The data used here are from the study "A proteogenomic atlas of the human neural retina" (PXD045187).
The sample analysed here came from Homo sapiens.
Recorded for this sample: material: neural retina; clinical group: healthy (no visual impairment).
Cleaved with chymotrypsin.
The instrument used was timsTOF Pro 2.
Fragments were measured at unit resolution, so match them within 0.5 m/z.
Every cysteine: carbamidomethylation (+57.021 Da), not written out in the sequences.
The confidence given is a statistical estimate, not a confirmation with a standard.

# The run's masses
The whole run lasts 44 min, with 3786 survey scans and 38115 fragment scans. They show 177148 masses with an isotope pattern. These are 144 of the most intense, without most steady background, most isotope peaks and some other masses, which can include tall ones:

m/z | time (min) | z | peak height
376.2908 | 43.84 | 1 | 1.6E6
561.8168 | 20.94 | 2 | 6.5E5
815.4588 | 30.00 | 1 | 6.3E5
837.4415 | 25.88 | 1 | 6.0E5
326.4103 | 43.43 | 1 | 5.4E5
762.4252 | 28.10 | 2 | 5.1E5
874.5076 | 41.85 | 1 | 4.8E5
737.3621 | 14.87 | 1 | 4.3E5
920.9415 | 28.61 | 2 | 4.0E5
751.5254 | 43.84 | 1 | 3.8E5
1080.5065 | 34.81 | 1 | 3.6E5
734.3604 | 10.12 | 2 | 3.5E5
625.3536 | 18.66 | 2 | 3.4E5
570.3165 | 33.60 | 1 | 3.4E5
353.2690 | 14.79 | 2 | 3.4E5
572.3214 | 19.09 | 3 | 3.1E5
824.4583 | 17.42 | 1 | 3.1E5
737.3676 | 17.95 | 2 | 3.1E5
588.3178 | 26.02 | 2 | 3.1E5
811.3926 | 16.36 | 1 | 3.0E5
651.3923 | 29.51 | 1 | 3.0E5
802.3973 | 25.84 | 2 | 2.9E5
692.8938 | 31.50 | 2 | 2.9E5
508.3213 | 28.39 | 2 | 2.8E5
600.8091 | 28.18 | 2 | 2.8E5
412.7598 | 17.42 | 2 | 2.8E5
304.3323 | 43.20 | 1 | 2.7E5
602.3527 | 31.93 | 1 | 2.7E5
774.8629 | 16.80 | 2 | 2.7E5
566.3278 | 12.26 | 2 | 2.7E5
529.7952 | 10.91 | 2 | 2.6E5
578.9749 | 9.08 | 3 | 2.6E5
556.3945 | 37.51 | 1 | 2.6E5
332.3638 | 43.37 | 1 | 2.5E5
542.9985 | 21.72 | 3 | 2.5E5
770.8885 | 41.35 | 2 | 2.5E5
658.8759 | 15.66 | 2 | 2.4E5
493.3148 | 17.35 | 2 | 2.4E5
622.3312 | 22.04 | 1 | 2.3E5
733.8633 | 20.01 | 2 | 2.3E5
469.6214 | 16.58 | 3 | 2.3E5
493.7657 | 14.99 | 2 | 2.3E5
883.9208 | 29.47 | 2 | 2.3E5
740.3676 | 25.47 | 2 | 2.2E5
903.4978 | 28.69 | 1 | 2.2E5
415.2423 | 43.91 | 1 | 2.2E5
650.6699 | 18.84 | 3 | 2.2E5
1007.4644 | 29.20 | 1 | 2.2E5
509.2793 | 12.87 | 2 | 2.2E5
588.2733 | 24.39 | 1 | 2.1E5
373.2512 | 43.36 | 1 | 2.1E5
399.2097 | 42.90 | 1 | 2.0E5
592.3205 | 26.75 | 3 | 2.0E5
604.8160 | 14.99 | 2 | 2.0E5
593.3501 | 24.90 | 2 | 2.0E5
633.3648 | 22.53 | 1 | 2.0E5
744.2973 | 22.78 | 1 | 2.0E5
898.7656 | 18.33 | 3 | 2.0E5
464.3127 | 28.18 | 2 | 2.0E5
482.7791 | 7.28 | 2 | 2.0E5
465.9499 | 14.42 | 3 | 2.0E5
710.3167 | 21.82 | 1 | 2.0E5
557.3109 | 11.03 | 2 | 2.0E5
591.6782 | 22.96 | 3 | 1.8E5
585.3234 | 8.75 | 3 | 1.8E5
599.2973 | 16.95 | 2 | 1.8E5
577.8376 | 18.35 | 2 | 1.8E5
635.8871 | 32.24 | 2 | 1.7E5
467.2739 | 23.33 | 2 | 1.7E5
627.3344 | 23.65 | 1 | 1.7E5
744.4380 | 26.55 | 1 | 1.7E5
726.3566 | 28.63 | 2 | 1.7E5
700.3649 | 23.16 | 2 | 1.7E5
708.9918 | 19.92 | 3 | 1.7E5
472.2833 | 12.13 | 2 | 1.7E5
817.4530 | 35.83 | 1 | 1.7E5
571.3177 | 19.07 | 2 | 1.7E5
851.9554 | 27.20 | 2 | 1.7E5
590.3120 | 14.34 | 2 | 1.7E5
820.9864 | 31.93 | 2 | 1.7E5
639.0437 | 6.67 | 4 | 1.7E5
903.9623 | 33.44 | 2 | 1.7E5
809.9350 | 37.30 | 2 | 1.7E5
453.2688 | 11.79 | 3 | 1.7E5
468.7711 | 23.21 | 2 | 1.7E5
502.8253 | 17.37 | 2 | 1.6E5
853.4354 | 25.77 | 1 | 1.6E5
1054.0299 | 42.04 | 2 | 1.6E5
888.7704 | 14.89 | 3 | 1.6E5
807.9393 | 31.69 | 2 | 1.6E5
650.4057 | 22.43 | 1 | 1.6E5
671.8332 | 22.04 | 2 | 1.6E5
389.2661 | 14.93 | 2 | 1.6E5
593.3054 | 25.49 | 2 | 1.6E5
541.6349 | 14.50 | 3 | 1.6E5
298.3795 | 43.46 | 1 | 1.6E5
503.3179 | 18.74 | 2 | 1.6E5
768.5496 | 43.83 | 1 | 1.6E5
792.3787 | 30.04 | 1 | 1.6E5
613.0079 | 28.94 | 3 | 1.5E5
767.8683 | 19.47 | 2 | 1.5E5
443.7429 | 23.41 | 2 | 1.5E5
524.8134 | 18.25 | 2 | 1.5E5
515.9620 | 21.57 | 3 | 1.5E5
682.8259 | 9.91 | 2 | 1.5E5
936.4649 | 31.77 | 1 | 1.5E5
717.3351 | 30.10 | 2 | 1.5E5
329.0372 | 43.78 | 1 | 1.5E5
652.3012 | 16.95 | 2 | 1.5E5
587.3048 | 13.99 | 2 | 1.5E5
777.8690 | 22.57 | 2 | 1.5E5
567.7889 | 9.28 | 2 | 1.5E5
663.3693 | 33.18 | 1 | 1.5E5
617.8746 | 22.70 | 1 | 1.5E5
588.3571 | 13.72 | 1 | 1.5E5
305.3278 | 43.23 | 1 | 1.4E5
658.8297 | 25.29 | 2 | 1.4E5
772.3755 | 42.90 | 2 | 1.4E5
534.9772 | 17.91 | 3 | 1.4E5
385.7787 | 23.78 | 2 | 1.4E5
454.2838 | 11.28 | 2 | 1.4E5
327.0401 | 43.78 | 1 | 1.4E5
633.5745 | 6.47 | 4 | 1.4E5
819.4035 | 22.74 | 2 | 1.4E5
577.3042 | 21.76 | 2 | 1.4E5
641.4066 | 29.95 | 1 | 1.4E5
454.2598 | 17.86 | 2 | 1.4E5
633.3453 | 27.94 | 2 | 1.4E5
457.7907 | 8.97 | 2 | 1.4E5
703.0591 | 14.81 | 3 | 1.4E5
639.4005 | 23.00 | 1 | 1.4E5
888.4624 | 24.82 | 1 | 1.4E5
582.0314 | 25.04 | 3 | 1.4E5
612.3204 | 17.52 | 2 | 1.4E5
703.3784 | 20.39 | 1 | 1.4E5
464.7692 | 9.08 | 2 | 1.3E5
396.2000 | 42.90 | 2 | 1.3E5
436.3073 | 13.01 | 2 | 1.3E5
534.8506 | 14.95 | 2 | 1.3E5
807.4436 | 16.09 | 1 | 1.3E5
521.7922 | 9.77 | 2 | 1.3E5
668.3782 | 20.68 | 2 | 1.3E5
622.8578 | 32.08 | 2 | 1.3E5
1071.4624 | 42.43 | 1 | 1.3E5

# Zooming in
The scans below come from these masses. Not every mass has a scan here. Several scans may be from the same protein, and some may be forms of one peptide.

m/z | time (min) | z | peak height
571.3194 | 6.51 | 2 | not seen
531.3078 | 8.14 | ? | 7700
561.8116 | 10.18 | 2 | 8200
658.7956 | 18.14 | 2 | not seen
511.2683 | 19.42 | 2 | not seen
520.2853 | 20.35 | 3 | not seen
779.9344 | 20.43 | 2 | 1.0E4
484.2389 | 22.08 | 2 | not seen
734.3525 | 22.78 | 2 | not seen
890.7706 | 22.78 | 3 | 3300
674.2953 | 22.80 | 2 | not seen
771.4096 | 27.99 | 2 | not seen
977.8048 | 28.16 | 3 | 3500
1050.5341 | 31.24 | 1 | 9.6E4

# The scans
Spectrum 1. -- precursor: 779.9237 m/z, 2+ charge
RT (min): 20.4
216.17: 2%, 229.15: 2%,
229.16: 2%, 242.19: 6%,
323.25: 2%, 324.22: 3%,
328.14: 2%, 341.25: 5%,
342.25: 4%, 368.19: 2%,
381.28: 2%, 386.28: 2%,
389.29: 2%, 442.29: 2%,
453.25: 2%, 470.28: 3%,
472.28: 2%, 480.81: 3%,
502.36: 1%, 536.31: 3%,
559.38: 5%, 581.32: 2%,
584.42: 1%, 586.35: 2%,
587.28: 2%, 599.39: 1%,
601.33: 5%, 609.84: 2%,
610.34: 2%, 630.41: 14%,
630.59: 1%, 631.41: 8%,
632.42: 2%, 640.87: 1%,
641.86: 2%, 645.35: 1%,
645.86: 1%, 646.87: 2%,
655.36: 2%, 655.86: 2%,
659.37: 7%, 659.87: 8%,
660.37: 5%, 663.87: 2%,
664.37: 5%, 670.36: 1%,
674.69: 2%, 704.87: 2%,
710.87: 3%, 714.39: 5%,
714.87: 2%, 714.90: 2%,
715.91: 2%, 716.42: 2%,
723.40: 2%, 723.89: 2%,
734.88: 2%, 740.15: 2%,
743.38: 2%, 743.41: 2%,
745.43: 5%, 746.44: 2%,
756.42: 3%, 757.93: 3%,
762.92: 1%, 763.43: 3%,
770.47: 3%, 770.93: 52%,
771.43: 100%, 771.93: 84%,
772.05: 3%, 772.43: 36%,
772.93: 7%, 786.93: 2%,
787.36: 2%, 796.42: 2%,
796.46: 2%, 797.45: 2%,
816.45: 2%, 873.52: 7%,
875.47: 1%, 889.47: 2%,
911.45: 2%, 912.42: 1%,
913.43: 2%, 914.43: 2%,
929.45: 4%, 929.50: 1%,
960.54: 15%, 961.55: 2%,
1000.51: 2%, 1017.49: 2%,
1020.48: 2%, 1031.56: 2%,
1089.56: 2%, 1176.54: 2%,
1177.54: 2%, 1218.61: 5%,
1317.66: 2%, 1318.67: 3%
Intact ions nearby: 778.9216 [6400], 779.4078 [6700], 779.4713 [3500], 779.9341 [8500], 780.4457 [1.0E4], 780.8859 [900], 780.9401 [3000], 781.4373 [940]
Assignment: QLVEESKDAGIRTL 99%
Protein: Synaptosomal-associated protein 25 (SNAP25, P60880)
Ion assignments: 242.19 = b2, 323.25 = b3-H2O, 324.22 = b3-NH3, 341.25 = b3, 470.28 = b4, 480.81 = y9²⁺, 559.38 = y5, 630.41 = y6, 659.37 = y12²⁺, 745.43 = y7, 746.44 = y7 isotope, 770.93 = precursor-H2O²⁺, 797.45 = b7-NH3, 873.52 = y8, 911.45 = b8-H2O, 929.45 = b8, 960.54 = y9, 961.55 = y9 isotope, 1218.61 = y11, 1317.66 = y12

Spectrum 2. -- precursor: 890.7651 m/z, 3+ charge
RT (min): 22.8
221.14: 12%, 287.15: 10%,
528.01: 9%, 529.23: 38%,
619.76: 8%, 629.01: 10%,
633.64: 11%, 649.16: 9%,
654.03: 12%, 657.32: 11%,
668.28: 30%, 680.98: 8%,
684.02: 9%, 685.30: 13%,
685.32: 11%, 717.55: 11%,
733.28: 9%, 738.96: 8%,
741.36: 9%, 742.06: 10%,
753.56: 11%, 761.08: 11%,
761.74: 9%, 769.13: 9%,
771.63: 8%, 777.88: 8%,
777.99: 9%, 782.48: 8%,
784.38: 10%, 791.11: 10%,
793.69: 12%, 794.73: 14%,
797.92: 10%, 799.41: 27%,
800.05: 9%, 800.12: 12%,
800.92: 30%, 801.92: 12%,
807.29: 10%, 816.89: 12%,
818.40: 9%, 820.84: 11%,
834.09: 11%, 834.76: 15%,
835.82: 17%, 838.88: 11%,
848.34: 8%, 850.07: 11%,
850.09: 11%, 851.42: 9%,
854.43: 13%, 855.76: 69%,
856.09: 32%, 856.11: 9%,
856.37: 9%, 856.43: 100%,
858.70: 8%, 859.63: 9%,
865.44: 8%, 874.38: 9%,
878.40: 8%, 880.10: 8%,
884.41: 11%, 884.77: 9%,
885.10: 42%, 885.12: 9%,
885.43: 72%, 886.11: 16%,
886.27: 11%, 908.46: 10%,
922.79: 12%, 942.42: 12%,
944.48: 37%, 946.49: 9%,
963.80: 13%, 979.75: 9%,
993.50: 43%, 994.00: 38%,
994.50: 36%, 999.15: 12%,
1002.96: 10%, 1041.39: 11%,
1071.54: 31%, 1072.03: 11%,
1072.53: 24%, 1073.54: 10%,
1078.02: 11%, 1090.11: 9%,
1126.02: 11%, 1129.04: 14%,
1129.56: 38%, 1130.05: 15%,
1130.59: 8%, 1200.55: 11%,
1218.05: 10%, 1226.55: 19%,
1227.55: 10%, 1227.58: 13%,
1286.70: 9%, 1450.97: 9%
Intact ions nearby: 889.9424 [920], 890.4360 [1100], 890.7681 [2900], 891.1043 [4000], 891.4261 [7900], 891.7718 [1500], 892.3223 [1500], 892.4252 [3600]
Assignment: GNNQDGVVASQPARVVDEREQMAIS 99%
Protein: Synaptosomal-associated protein 25 (SNAP25, P60880)
Ion assignments: 529.23 = b5, 685.30 = b7, 784.38 = b8, 834.76 = y7, 856.09 = b24³⁺ or y15-H2O²⁺, 885.10 = precursor-H2O³⁺, 963.80 = y8, 993.50 = y18²⁺, 1071.54 = y20²⁺, 1126.02 = b21²⁺, 1129.56 = y21²⁺

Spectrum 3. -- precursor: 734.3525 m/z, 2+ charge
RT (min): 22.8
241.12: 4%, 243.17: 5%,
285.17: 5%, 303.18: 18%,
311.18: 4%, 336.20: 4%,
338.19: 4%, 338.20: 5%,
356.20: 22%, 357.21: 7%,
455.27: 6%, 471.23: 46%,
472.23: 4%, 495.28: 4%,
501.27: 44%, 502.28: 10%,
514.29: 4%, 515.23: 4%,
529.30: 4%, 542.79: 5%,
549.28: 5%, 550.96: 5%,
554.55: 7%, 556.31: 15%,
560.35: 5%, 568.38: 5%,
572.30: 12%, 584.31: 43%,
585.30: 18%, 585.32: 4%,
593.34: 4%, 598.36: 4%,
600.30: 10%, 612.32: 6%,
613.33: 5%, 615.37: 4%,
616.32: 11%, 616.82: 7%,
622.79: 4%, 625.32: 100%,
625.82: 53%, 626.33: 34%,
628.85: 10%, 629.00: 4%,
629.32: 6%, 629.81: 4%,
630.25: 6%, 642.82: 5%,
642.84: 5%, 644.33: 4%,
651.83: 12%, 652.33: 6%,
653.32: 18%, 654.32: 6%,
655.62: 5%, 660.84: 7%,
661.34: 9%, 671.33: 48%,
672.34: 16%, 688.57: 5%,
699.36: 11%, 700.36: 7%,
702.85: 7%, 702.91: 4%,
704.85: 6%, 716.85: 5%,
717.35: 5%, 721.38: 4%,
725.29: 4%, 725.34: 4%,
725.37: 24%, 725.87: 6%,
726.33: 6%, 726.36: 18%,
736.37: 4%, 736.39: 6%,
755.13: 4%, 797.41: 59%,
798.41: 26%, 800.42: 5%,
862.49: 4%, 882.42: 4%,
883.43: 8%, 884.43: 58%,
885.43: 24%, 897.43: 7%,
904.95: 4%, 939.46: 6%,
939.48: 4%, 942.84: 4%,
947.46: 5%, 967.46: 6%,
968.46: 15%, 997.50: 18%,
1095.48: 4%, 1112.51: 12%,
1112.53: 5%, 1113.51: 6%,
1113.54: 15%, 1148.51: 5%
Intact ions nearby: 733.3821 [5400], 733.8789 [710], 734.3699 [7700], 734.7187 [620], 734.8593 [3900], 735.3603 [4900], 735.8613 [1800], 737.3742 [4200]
Assignment: AFHDISPQAPTHF 99%
Protein: Adenosine 5'-monophosphoramidase HINT1 (HINT1, P49773)
Ion assignments: 285.17 = y2-H2O, 303.18 = y2, 338.20 = b3-H2O, 356.20 = b3, 357.21 = b3 isotope, 471.23 = b4, 472.23 = b4 isotope, 501.27 = y4, 502.28 = y4 isotope, 556.31 = a5, 572.30 = y5, 584.31 = b5, 585.30 = b5 isotope, 616.32 = y11-H2O²⁺, 625.32 = y11²⁺, 651.83 = b12²⁺, 653.32 = b6-H2O, 654.32 = b6-H2O isotope, 671.33 = b6, 672.34 = b6 isotope, 725.37 = precursor-H2O²⁺, 797.41 = y7, 798.41 = y7 isotope, 884.43 = y8, 885.43 = y8 isotope, 967.46 = b9, 997.50 = y9, 1095.48 = y10-NH3, 1112.51 = y10, 1148.51 = b11-NH3

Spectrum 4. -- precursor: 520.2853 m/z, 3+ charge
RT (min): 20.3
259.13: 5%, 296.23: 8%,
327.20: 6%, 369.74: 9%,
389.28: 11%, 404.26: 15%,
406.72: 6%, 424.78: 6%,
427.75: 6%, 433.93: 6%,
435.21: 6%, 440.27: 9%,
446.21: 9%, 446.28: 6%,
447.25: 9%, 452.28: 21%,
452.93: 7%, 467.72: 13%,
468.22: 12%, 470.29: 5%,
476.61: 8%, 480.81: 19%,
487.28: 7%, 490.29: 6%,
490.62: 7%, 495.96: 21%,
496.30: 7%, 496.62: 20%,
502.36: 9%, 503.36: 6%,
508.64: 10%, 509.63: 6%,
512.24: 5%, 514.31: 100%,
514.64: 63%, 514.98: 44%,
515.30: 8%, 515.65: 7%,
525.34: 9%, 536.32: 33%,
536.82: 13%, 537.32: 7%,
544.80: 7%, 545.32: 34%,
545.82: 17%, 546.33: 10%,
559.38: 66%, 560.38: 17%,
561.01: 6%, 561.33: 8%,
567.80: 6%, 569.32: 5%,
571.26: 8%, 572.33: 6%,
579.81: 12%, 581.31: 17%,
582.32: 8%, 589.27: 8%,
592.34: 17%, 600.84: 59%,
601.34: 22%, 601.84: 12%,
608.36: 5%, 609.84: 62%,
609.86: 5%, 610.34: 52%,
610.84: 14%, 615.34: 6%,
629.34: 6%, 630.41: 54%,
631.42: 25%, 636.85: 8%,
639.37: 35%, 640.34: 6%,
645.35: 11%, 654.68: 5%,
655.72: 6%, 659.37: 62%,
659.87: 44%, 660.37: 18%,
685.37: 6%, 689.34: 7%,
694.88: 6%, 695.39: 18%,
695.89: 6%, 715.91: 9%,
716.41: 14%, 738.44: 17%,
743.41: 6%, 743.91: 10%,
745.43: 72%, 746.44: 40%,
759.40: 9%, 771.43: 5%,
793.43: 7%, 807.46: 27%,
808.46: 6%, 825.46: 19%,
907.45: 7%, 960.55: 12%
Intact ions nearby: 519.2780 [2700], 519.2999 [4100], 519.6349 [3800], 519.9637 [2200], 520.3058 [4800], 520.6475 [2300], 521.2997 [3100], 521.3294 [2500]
Same neutral mass as scan 1, in a different charge state and at about the same time. Recurring here: that scan's b4, y5, y6, y7, y9, y9²⁺ and y12²⁺.
Assignment: QLVEESKDAGIRTL 99%
Protein: Synaptosomal-associated protein 25 (SNAP25, P60880)
Ion assignments: 389.28 = y3, 452.28 = b4-H2O, 470.29 = b4, 480.81 = y9²⁺, 502.36 = y4, 514.31 = precursor-H2O³⁺, 545.32 = y10²⁺, 559.38 = y5, 560.38 = y5 isotope, 581.31 = b5-H2O, 582.32 = b5-H2O isotope, 609.84 = y11²⁺, 630.41 = y6, 631.42 = y6 isotope, 659.37 = y12²⁺, 715.91 = y13²⁺, 745.43 = y7, 746.44 = y7 isotope, 960.55 = y9

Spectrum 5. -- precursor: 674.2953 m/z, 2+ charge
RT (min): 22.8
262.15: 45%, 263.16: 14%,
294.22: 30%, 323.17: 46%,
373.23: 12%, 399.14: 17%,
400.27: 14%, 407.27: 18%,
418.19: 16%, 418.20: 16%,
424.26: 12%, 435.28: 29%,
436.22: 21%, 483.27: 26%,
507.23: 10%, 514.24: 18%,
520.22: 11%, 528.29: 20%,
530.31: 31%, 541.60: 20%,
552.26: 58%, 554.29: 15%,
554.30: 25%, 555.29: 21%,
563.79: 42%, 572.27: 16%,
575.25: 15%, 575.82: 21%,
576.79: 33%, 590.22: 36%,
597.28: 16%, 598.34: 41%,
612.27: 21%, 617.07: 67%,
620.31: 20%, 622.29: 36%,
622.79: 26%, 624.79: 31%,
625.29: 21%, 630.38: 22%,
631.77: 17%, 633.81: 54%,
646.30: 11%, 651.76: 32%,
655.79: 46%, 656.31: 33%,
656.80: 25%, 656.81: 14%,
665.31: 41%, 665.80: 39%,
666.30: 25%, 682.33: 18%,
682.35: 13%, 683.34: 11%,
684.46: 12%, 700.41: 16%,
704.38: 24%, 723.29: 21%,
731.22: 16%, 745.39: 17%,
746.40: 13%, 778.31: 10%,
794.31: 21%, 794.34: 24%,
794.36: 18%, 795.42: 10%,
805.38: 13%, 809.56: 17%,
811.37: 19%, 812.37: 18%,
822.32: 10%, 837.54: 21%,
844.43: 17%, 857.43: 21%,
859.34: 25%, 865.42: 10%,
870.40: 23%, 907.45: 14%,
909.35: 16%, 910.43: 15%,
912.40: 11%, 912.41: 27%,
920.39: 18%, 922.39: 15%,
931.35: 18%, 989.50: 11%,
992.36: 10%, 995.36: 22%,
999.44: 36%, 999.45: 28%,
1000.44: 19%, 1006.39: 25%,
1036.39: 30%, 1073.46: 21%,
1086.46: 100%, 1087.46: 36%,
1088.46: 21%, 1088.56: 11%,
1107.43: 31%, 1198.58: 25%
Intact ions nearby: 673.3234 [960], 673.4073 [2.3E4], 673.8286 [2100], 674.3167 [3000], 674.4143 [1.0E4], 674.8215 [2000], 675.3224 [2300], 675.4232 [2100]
Assignment: NFSSTEQMEKF 99%
Protein: Retinal rod rhodopsin-sensitive cGMP 3',5'-cyclic phosphodiesterase subunit delta (PDE6D, O43924)
Ion assignments: 262.15 = b2, 294.22 = y2, 418.19 = b4-H2O, 436.22 = b4, 520.22 = b5-NH3, 554.30 = y4, 665.31 = precursor-H2O²⁺, 682.33 = y5, 794.34 = b7, 811.37 = y6, 912.41 = y7, 999.44 = y8, 1036.39 = b9-H2O, 1086.46 = y9, 1087.46 = y9 isotope

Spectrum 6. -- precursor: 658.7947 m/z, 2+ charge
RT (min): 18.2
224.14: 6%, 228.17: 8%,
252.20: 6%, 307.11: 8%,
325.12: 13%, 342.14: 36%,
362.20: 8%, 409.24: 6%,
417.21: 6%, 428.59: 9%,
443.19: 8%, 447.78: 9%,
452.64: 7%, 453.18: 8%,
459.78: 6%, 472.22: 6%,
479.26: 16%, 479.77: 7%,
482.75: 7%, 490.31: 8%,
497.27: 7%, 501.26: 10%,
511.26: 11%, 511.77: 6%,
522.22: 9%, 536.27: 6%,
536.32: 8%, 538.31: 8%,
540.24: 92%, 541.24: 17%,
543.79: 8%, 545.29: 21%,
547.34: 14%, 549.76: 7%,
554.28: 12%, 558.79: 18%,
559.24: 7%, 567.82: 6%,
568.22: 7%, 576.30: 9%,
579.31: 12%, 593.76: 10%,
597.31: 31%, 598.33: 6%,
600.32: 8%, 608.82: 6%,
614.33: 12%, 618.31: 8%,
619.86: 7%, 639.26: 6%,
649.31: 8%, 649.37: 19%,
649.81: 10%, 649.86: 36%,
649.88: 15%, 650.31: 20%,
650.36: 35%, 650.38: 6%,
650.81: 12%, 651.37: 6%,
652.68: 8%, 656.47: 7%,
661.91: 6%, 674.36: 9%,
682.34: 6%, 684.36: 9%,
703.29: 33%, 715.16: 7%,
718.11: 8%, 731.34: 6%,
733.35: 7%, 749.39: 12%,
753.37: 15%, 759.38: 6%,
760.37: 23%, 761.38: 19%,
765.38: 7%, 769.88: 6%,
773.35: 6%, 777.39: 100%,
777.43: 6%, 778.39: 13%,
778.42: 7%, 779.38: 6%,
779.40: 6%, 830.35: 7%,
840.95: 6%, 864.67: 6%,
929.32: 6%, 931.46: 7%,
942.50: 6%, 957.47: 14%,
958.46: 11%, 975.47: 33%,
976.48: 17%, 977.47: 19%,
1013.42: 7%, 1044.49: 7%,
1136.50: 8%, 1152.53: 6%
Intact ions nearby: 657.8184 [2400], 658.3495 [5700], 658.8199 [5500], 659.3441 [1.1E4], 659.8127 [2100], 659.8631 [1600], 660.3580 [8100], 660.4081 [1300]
Assignment: KEIENYPTCY 99%
Protein: Gamma-soluble NSF attachment protein (NAPG, Q99747)
Ion assignments: 325.12 = y2-NH3, 342.14 = y2, 443.19 = y3, 472.22 = a4, 522.22 = y4-H2O, 540.24 = y4, 541.24 = y4 isotope, 597.31 = b5-NH3, 598.33 = b5-NH3 isotope, 614.33 = b5, 649.86 = precursor-H2O²⁺, 703.29 = y5, 749.39 = a6, 759.38 = b6-H2O, 760.37 = b6-NH3, 777.39 = b6, 929.32 = y7-NH3, 957.47 = b8-H2O, 975.47 = b8, 976.48 = b8 isotope

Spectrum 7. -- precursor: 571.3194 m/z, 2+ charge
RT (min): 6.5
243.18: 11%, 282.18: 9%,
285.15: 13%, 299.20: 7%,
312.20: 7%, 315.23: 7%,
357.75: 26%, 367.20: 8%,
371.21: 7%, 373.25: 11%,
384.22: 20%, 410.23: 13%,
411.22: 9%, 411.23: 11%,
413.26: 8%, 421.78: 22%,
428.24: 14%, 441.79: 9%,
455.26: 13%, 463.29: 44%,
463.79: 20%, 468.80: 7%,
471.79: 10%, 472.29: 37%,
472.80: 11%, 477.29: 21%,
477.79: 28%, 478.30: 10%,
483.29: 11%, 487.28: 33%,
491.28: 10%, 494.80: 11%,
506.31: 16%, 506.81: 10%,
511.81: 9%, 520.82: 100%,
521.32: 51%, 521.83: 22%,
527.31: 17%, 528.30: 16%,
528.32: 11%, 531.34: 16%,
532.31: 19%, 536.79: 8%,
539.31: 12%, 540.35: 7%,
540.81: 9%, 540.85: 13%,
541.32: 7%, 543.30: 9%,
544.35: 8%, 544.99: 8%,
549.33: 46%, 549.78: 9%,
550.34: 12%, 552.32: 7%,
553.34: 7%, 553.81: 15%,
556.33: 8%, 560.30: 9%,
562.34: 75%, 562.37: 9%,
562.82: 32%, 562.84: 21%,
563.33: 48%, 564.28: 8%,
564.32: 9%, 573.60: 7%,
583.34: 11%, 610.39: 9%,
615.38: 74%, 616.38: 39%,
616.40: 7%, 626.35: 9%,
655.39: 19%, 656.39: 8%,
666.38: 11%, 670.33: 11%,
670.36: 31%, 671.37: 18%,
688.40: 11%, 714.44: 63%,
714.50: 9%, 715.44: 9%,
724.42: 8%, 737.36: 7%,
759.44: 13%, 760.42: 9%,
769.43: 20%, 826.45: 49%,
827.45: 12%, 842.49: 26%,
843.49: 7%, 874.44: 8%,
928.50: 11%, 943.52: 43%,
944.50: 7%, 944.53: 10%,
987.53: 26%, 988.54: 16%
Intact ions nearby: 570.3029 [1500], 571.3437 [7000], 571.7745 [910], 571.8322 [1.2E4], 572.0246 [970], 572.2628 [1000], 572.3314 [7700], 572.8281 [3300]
Assignment: TPTQVKNRPT 99%
Protein: Phosphatidylethanolamine-binding protein 1 (PEBP1, P30086)
Ion assignments: 282.18 = b3-H2O, 299.20 = y5-H2O²⁺, 357.75 = y6²⁺, 373.25 = y3, 410.23 = b4-H2O, 421.78 = y7²⁺, 428.24 = b4, 463.29 = b8²⁺ or y8-H2O²⁺, 472.29 = y8²⁺, 487.28 = y4, 520.82 = y9²⁺, 527.31 = b5, 562.34 = precursor-H2O²⁺, 615.38 = y5, 616.38 = y5 isotope, 655.39 = b6, 656.39 = b6 isotope, 714.44 = y6, 769.43 = b7, 842.49 = y7, 843.49 = y7 isotope, 943.52 = y8, 944.50 = y8 isotope

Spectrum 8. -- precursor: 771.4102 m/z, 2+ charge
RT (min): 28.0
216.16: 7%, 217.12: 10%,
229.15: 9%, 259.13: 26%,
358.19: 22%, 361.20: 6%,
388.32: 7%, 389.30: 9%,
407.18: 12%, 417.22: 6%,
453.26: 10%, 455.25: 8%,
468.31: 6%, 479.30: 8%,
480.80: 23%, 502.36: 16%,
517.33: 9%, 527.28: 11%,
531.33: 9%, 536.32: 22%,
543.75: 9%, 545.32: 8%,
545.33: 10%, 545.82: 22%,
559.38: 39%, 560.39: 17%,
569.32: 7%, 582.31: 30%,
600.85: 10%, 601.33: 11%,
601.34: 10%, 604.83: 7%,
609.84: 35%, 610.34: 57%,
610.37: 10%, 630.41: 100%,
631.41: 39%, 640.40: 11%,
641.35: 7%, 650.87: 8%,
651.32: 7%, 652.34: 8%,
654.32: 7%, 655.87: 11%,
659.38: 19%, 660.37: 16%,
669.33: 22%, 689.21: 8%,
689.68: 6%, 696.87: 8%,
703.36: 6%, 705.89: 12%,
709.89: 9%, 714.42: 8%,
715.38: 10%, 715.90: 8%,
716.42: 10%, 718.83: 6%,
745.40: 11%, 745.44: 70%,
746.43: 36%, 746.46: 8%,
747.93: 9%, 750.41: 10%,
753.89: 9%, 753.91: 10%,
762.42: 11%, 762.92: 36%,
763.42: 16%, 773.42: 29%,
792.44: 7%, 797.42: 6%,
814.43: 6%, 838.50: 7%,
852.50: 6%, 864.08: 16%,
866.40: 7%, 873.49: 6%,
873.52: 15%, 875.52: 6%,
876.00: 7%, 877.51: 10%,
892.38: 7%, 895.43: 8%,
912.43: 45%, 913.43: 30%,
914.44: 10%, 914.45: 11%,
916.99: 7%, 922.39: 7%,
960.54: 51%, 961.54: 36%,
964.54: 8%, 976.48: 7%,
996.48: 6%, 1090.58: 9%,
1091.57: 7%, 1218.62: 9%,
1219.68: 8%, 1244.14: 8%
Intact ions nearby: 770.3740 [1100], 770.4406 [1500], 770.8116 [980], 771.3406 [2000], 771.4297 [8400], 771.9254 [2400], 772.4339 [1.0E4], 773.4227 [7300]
Compared with scan 1, this peptide measures about 17.03 Da lighter. Shared peaks include that scan's y5, y6, y7, y8, y9, y9²⁺, y11 and y12²⁺. Shifted by that mass: scan 1's b4 to 453.26, b8 to 912.43.
Assignment: [-17.0265]-QLVEESKDAGIRTL 99%
Protein: Synaptosomal-associated protein 25 (SNAP25, P60880)
Ion assignments: 216.16 = y2-NH3, 389.30 = y3, 453.26 = b4, 480.80 = y9²⁺, 502.36 = y4, 545.33 = y10²⁺, 559.38 = y5, 560.39 = y5 isotope, 582.31 = b5, 609.84 = y11²⁺, 630.41 = y6, 631.41 = y6 isotope, 651.32 = b6-H2O, 652.34 = b6-NH3, 659.38 = y12²⁺, 669.33 = b6, 715.90 = y13²⁺, 745.44 = y7, 746.43 = y7 isotope, 762.42 = precursor-H2O²⁺, 797.42 = b7, 873.52 = y8, 895.43 = b8-NH3, 912.43 = b8, 913.43 = b8 isotope, 960.54 = y9, 961.54 = y9 isotope, 1218.62 = y11, 1219.68 = y11 isotope

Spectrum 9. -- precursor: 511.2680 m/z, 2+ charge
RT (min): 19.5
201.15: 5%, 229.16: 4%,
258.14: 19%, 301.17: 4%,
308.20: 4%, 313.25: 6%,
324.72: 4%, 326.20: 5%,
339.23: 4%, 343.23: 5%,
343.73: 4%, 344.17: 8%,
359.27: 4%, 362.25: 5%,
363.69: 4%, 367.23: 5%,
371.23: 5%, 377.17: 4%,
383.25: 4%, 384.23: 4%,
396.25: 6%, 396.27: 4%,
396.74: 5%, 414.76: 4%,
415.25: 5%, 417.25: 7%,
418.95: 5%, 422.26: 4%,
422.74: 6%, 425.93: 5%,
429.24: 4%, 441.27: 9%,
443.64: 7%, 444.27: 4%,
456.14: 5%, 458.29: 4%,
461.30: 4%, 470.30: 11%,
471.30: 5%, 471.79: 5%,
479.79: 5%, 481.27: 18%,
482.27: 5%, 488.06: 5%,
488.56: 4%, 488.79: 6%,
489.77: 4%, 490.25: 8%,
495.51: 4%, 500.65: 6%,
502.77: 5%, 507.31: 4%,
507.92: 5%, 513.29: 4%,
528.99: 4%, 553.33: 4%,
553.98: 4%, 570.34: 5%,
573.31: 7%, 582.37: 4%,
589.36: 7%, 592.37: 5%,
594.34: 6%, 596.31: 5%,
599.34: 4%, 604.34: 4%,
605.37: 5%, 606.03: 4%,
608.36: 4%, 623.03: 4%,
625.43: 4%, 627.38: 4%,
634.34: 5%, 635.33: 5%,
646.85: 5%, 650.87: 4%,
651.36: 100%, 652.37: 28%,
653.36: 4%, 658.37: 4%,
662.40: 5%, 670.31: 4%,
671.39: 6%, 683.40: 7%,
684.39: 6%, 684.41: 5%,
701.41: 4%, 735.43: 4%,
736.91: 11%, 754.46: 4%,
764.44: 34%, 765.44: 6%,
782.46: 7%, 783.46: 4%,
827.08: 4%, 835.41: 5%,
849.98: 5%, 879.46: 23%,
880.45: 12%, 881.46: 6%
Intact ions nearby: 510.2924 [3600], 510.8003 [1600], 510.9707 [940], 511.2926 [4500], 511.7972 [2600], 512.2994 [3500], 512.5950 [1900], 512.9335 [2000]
Assignment: AADLGLNKGY 99%
Protein: Adenosine 5'-monophosphoramidase HINT1 (HINT1, P49773)
Ion assignments: 258.14 = b3, 343.23 = a4, 367.23 = y3, 371.23 = b4, 481.27 = y4, 482.27 = y4 isotope, 594.34 = y5, 634.34 = y6-NH3, 651.36 = y6, 652.37 = y6 isotope, 764.44 = y7, 879.46 = y8, 880.45 = y8 isotope

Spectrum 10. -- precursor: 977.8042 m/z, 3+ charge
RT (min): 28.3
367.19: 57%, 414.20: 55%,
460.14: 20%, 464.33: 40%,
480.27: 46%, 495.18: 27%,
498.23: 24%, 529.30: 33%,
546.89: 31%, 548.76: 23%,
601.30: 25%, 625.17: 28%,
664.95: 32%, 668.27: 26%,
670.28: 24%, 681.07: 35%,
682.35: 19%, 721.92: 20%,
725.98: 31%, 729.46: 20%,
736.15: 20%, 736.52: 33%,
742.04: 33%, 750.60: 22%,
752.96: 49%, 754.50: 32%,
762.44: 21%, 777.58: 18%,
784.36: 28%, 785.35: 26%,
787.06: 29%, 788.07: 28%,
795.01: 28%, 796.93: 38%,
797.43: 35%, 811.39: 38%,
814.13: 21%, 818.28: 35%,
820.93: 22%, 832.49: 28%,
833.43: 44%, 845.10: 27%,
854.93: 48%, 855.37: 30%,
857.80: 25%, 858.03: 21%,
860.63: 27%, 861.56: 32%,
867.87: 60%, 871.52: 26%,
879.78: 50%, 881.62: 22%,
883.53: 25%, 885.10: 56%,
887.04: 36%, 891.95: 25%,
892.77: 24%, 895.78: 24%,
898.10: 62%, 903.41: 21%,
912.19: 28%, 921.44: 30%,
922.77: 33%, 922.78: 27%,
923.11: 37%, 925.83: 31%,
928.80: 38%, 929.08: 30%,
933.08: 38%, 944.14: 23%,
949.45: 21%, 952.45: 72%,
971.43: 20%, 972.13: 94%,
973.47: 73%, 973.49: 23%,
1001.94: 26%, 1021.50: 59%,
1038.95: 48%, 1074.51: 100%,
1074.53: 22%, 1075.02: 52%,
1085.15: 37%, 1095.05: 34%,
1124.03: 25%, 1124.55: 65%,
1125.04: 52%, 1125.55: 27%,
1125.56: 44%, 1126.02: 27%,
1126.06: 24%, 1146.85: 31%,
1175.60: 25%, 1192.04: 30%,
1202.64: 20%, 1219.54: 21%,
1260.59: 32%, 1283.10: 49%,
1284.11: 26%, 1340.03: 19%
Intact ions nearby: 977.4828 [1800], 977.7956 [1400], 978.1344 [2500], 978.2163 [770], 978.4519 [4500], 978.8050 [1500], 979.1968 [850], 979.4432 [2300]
Against scan 2, this peptide measures about 261.12 Da heavier. The peaks in common include that scan's b5 and b8. Moved by the same mass, divided by the ion's charge: that scan's y18²⁺ to 1124.55 (y21²⁺ here).
Assignment: GNNQDGVVASQPARVVDEREQMAISGGF 90%
Protein: Synaptosomal-associated protein 25 (SNAP25, P60880)
Ion assignments: 367.19 = y4, 414.20 = b4, 480.27 = y5, 529.30 = b5, 668.27 = b7-NH3, 670.28 = y12²⁺, 682.35 = y7, 784.36 = b8, 796.93 = b16²⁺, 855.37 = b9, 972.13 = precursor-H2O³⁺, 1038.95 = y19²⁺, 1074.51 = y20²⁺, 1124.55 = y21²⁺, 1283.10 = b24²⁺

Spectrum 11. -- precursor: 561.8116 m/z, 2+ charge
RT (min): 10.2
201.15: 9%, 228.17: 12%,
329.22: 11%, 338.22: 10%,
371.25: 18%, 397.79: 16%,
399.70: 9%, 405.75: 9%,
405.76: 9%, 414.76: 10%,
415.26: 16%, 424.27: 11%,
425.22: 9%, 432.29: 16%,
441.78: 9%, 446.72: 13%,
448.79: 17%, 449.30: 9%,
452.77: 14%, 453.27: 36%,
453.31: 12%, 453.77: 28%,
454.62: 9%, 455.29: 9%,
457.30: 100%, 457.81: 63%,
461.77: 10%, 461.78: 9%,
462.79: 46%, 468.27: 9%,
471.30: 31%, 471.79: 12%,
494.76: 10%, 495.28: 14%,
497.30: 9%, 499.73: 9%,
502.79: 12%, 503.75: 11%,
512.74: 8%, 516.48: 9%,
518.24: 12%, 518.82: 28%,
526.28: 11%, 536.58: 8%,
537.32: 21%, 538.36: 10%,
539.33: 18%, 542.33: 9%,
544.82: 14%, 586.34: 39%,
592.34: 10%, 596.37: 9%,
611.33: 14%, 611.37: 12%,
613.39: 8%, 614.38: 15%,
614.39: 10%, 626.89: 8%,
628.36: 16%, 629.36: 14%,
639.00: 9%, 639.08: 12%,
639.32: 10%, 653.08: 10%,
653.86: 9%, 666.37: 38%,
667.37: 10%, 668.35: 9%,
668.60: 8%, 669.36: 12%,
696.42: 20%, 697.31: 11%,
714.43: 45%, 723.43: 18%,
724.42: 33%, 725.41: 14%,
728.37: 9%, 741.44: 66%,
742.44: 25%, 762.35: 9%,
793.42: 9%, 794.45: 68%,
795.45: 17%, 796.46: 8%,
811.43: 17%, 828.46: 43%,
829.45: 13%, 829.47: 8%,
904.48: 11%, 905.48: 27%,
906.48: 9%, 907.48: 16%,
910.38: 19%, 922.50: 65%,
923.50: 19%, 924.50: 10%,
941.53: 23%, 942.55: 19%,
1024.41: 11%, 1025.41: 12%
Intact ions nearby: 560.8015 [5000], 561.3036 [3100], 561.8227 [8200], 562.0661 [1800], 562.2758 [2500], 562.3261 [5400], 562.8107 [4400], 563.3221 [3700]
Assignment: SIQKEKNIY 99%
Protein: Gamma-soluble NSF attachment protein (NAPG, Q99747)
Ion assignments: 201.15 = b2, 329.22 = b3, 457.30 = b4, 471.30 = b8²⁺, 537.32 = y4, 538.36 = y4 isotope, 586.34 = b5, 666.37 = y5, 667.37 = y5 isotope, 696.42 = b6-H2O, 697.31 = b6-H2O isotope, 714.43 = b6, 794.45 = y6, 795.45 = y6 isotope, 811.43 = b7-NH3, 828.46 = b7, 829.45 = b7 isotope, 904.48 = y7-H2O, 905.48 = y7-NH3, 906.48 = y7-NH3 isotope, 922.50 = y7, 941.53 = b8

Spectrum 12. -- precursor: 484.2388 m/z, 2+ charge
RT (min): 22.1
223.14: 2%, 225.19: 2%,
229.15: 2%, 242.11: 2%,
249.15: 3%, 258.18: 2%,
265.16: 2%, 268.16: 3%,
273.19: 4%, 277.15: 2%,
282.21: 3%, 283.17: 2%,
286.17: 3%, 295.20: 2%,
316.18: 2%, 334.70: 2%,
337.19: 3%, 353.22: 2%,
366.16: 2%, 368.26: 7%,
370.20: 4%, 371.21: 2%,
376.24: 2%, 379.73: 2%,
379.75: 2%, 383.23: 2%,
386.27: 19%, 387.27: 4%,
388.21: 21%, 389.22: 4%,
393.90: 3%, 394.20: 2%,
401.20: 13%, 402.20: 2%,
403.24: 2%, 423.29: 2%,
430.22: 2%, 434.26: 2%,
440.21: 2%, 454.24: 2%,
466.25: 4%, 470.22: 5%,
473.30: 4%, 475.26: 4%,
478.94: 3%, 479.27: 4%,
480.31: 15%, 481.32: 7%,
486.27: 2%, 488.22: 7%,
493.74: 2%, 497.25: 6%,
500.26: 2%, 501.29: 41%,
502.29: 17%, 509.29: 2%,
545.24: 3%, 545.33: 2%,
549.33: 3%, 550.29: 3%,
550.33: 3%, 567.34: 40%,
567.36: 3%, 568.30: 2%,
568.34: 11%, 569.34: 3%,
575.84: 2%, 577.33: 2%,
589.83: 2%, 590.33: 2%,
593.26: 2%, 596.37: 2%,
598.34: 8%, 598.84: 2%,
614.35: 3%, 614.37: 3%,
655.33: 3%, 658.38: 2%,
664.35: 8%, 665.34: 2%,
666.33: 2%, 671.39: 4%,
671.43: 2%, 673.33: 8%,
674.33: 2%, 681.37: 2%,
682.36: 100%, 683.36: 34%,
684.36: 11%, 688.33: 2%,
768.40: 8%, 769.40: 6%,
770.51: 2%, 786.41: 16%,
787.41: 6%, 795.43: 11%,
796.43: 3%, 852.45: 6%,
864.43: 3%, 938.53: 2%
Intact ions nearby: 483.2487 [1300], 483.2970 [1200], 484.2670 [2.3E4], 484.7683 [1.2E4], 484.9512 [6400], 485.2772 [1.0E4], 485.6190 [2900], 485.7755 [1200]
Assignment: DGLDSGKLY 99%
Protein: Phosphatidylethanolamine-binding protein 1 (PEBP1, P30086)
Ion assignments: 258.18 = a3, 268.16 = b3-H2O, 277.15 = y2-H2O, 286.17 = b3, 295.20 = y2, 401.20 = b4, 402.20 = b4 isotope, 470.22 = b5-H2O, 480.31 = y4, 488.22 = b5, 545.24 = b6, 549.33 = y5-H2O, 567.34 = y5, 655.33 = b7-H2O, 664.35 = y6-H2O, 673.33 = b7, 674.33 = b7 isotope, 682.36 = y6, 683.36 = y6 isotope, 768.40 = b8-H2O, 786.41 = b8, 787.41 = b8 isotope, 795.43 = y7, 796.43 = y7 isotope, 852.45 = y8

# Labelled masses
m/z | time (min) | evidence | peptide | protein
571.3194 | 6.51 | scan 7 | TPTQVKNRPT | PEBP1
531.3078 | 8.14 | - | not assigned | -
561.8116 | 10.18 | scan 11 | SIQKEKNIY | NAPG
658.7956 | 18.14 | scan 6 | KEIENYPTCY | NAPG
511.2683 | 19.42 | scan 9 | AADLGLNKGY | HINT1
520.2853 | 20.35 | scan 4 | QLVEESKDAGIRTL | SNAP25
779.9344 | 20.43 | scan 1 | QLVEESKDAGIRTL | SNAP25
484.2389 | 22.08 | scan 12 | DGLDSGKLY | PEBP1
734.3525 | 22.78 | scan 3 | AFHDISPQAPTHF | HINT1
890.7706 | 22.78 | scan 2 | GNNQDGVVASQPARVVDEREQMAIS | SNAP25
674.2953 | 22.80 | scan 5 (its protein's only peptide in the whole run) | NFSSTEQMEKF | PDE6D (rests on one peptide)
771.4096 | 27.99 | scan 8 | [-17.0265]-QLVEESKDAGIRTL | SNAP25
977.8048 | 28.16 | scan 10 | GNNQDGVVASQPARVVDEREQMAISGGF | SNAP25
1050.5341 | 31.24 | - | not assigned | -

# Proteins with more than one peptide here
- Scans 1, 2, 4, 8 and 10: 3 peptides of Synaptosomal-associated protein 25 (SNAP25, P60880). These scans cover residues 34-47 and 106-133 of its 206 residues.
- Scans 3 and 9: 2 peptides of Adenosine 5'-monophosphoramidase HINT1 (HINT1, P49773). These scans cover residues 40-52 and 85-94 of its 126 residues.
- Scans 6 and 11: 2 peptides of Gamma-soluble NSF attachment protein (NAPG, Q99747). These scans cover residues 176-194 of its 312 residues.
- Scans 7 and 12: 2 peptides of Phosphatidylethanolamine-binding protein 1 (PEBP1, P30086). These scans cover residues 42-51 and 56-64 of its 187 residues.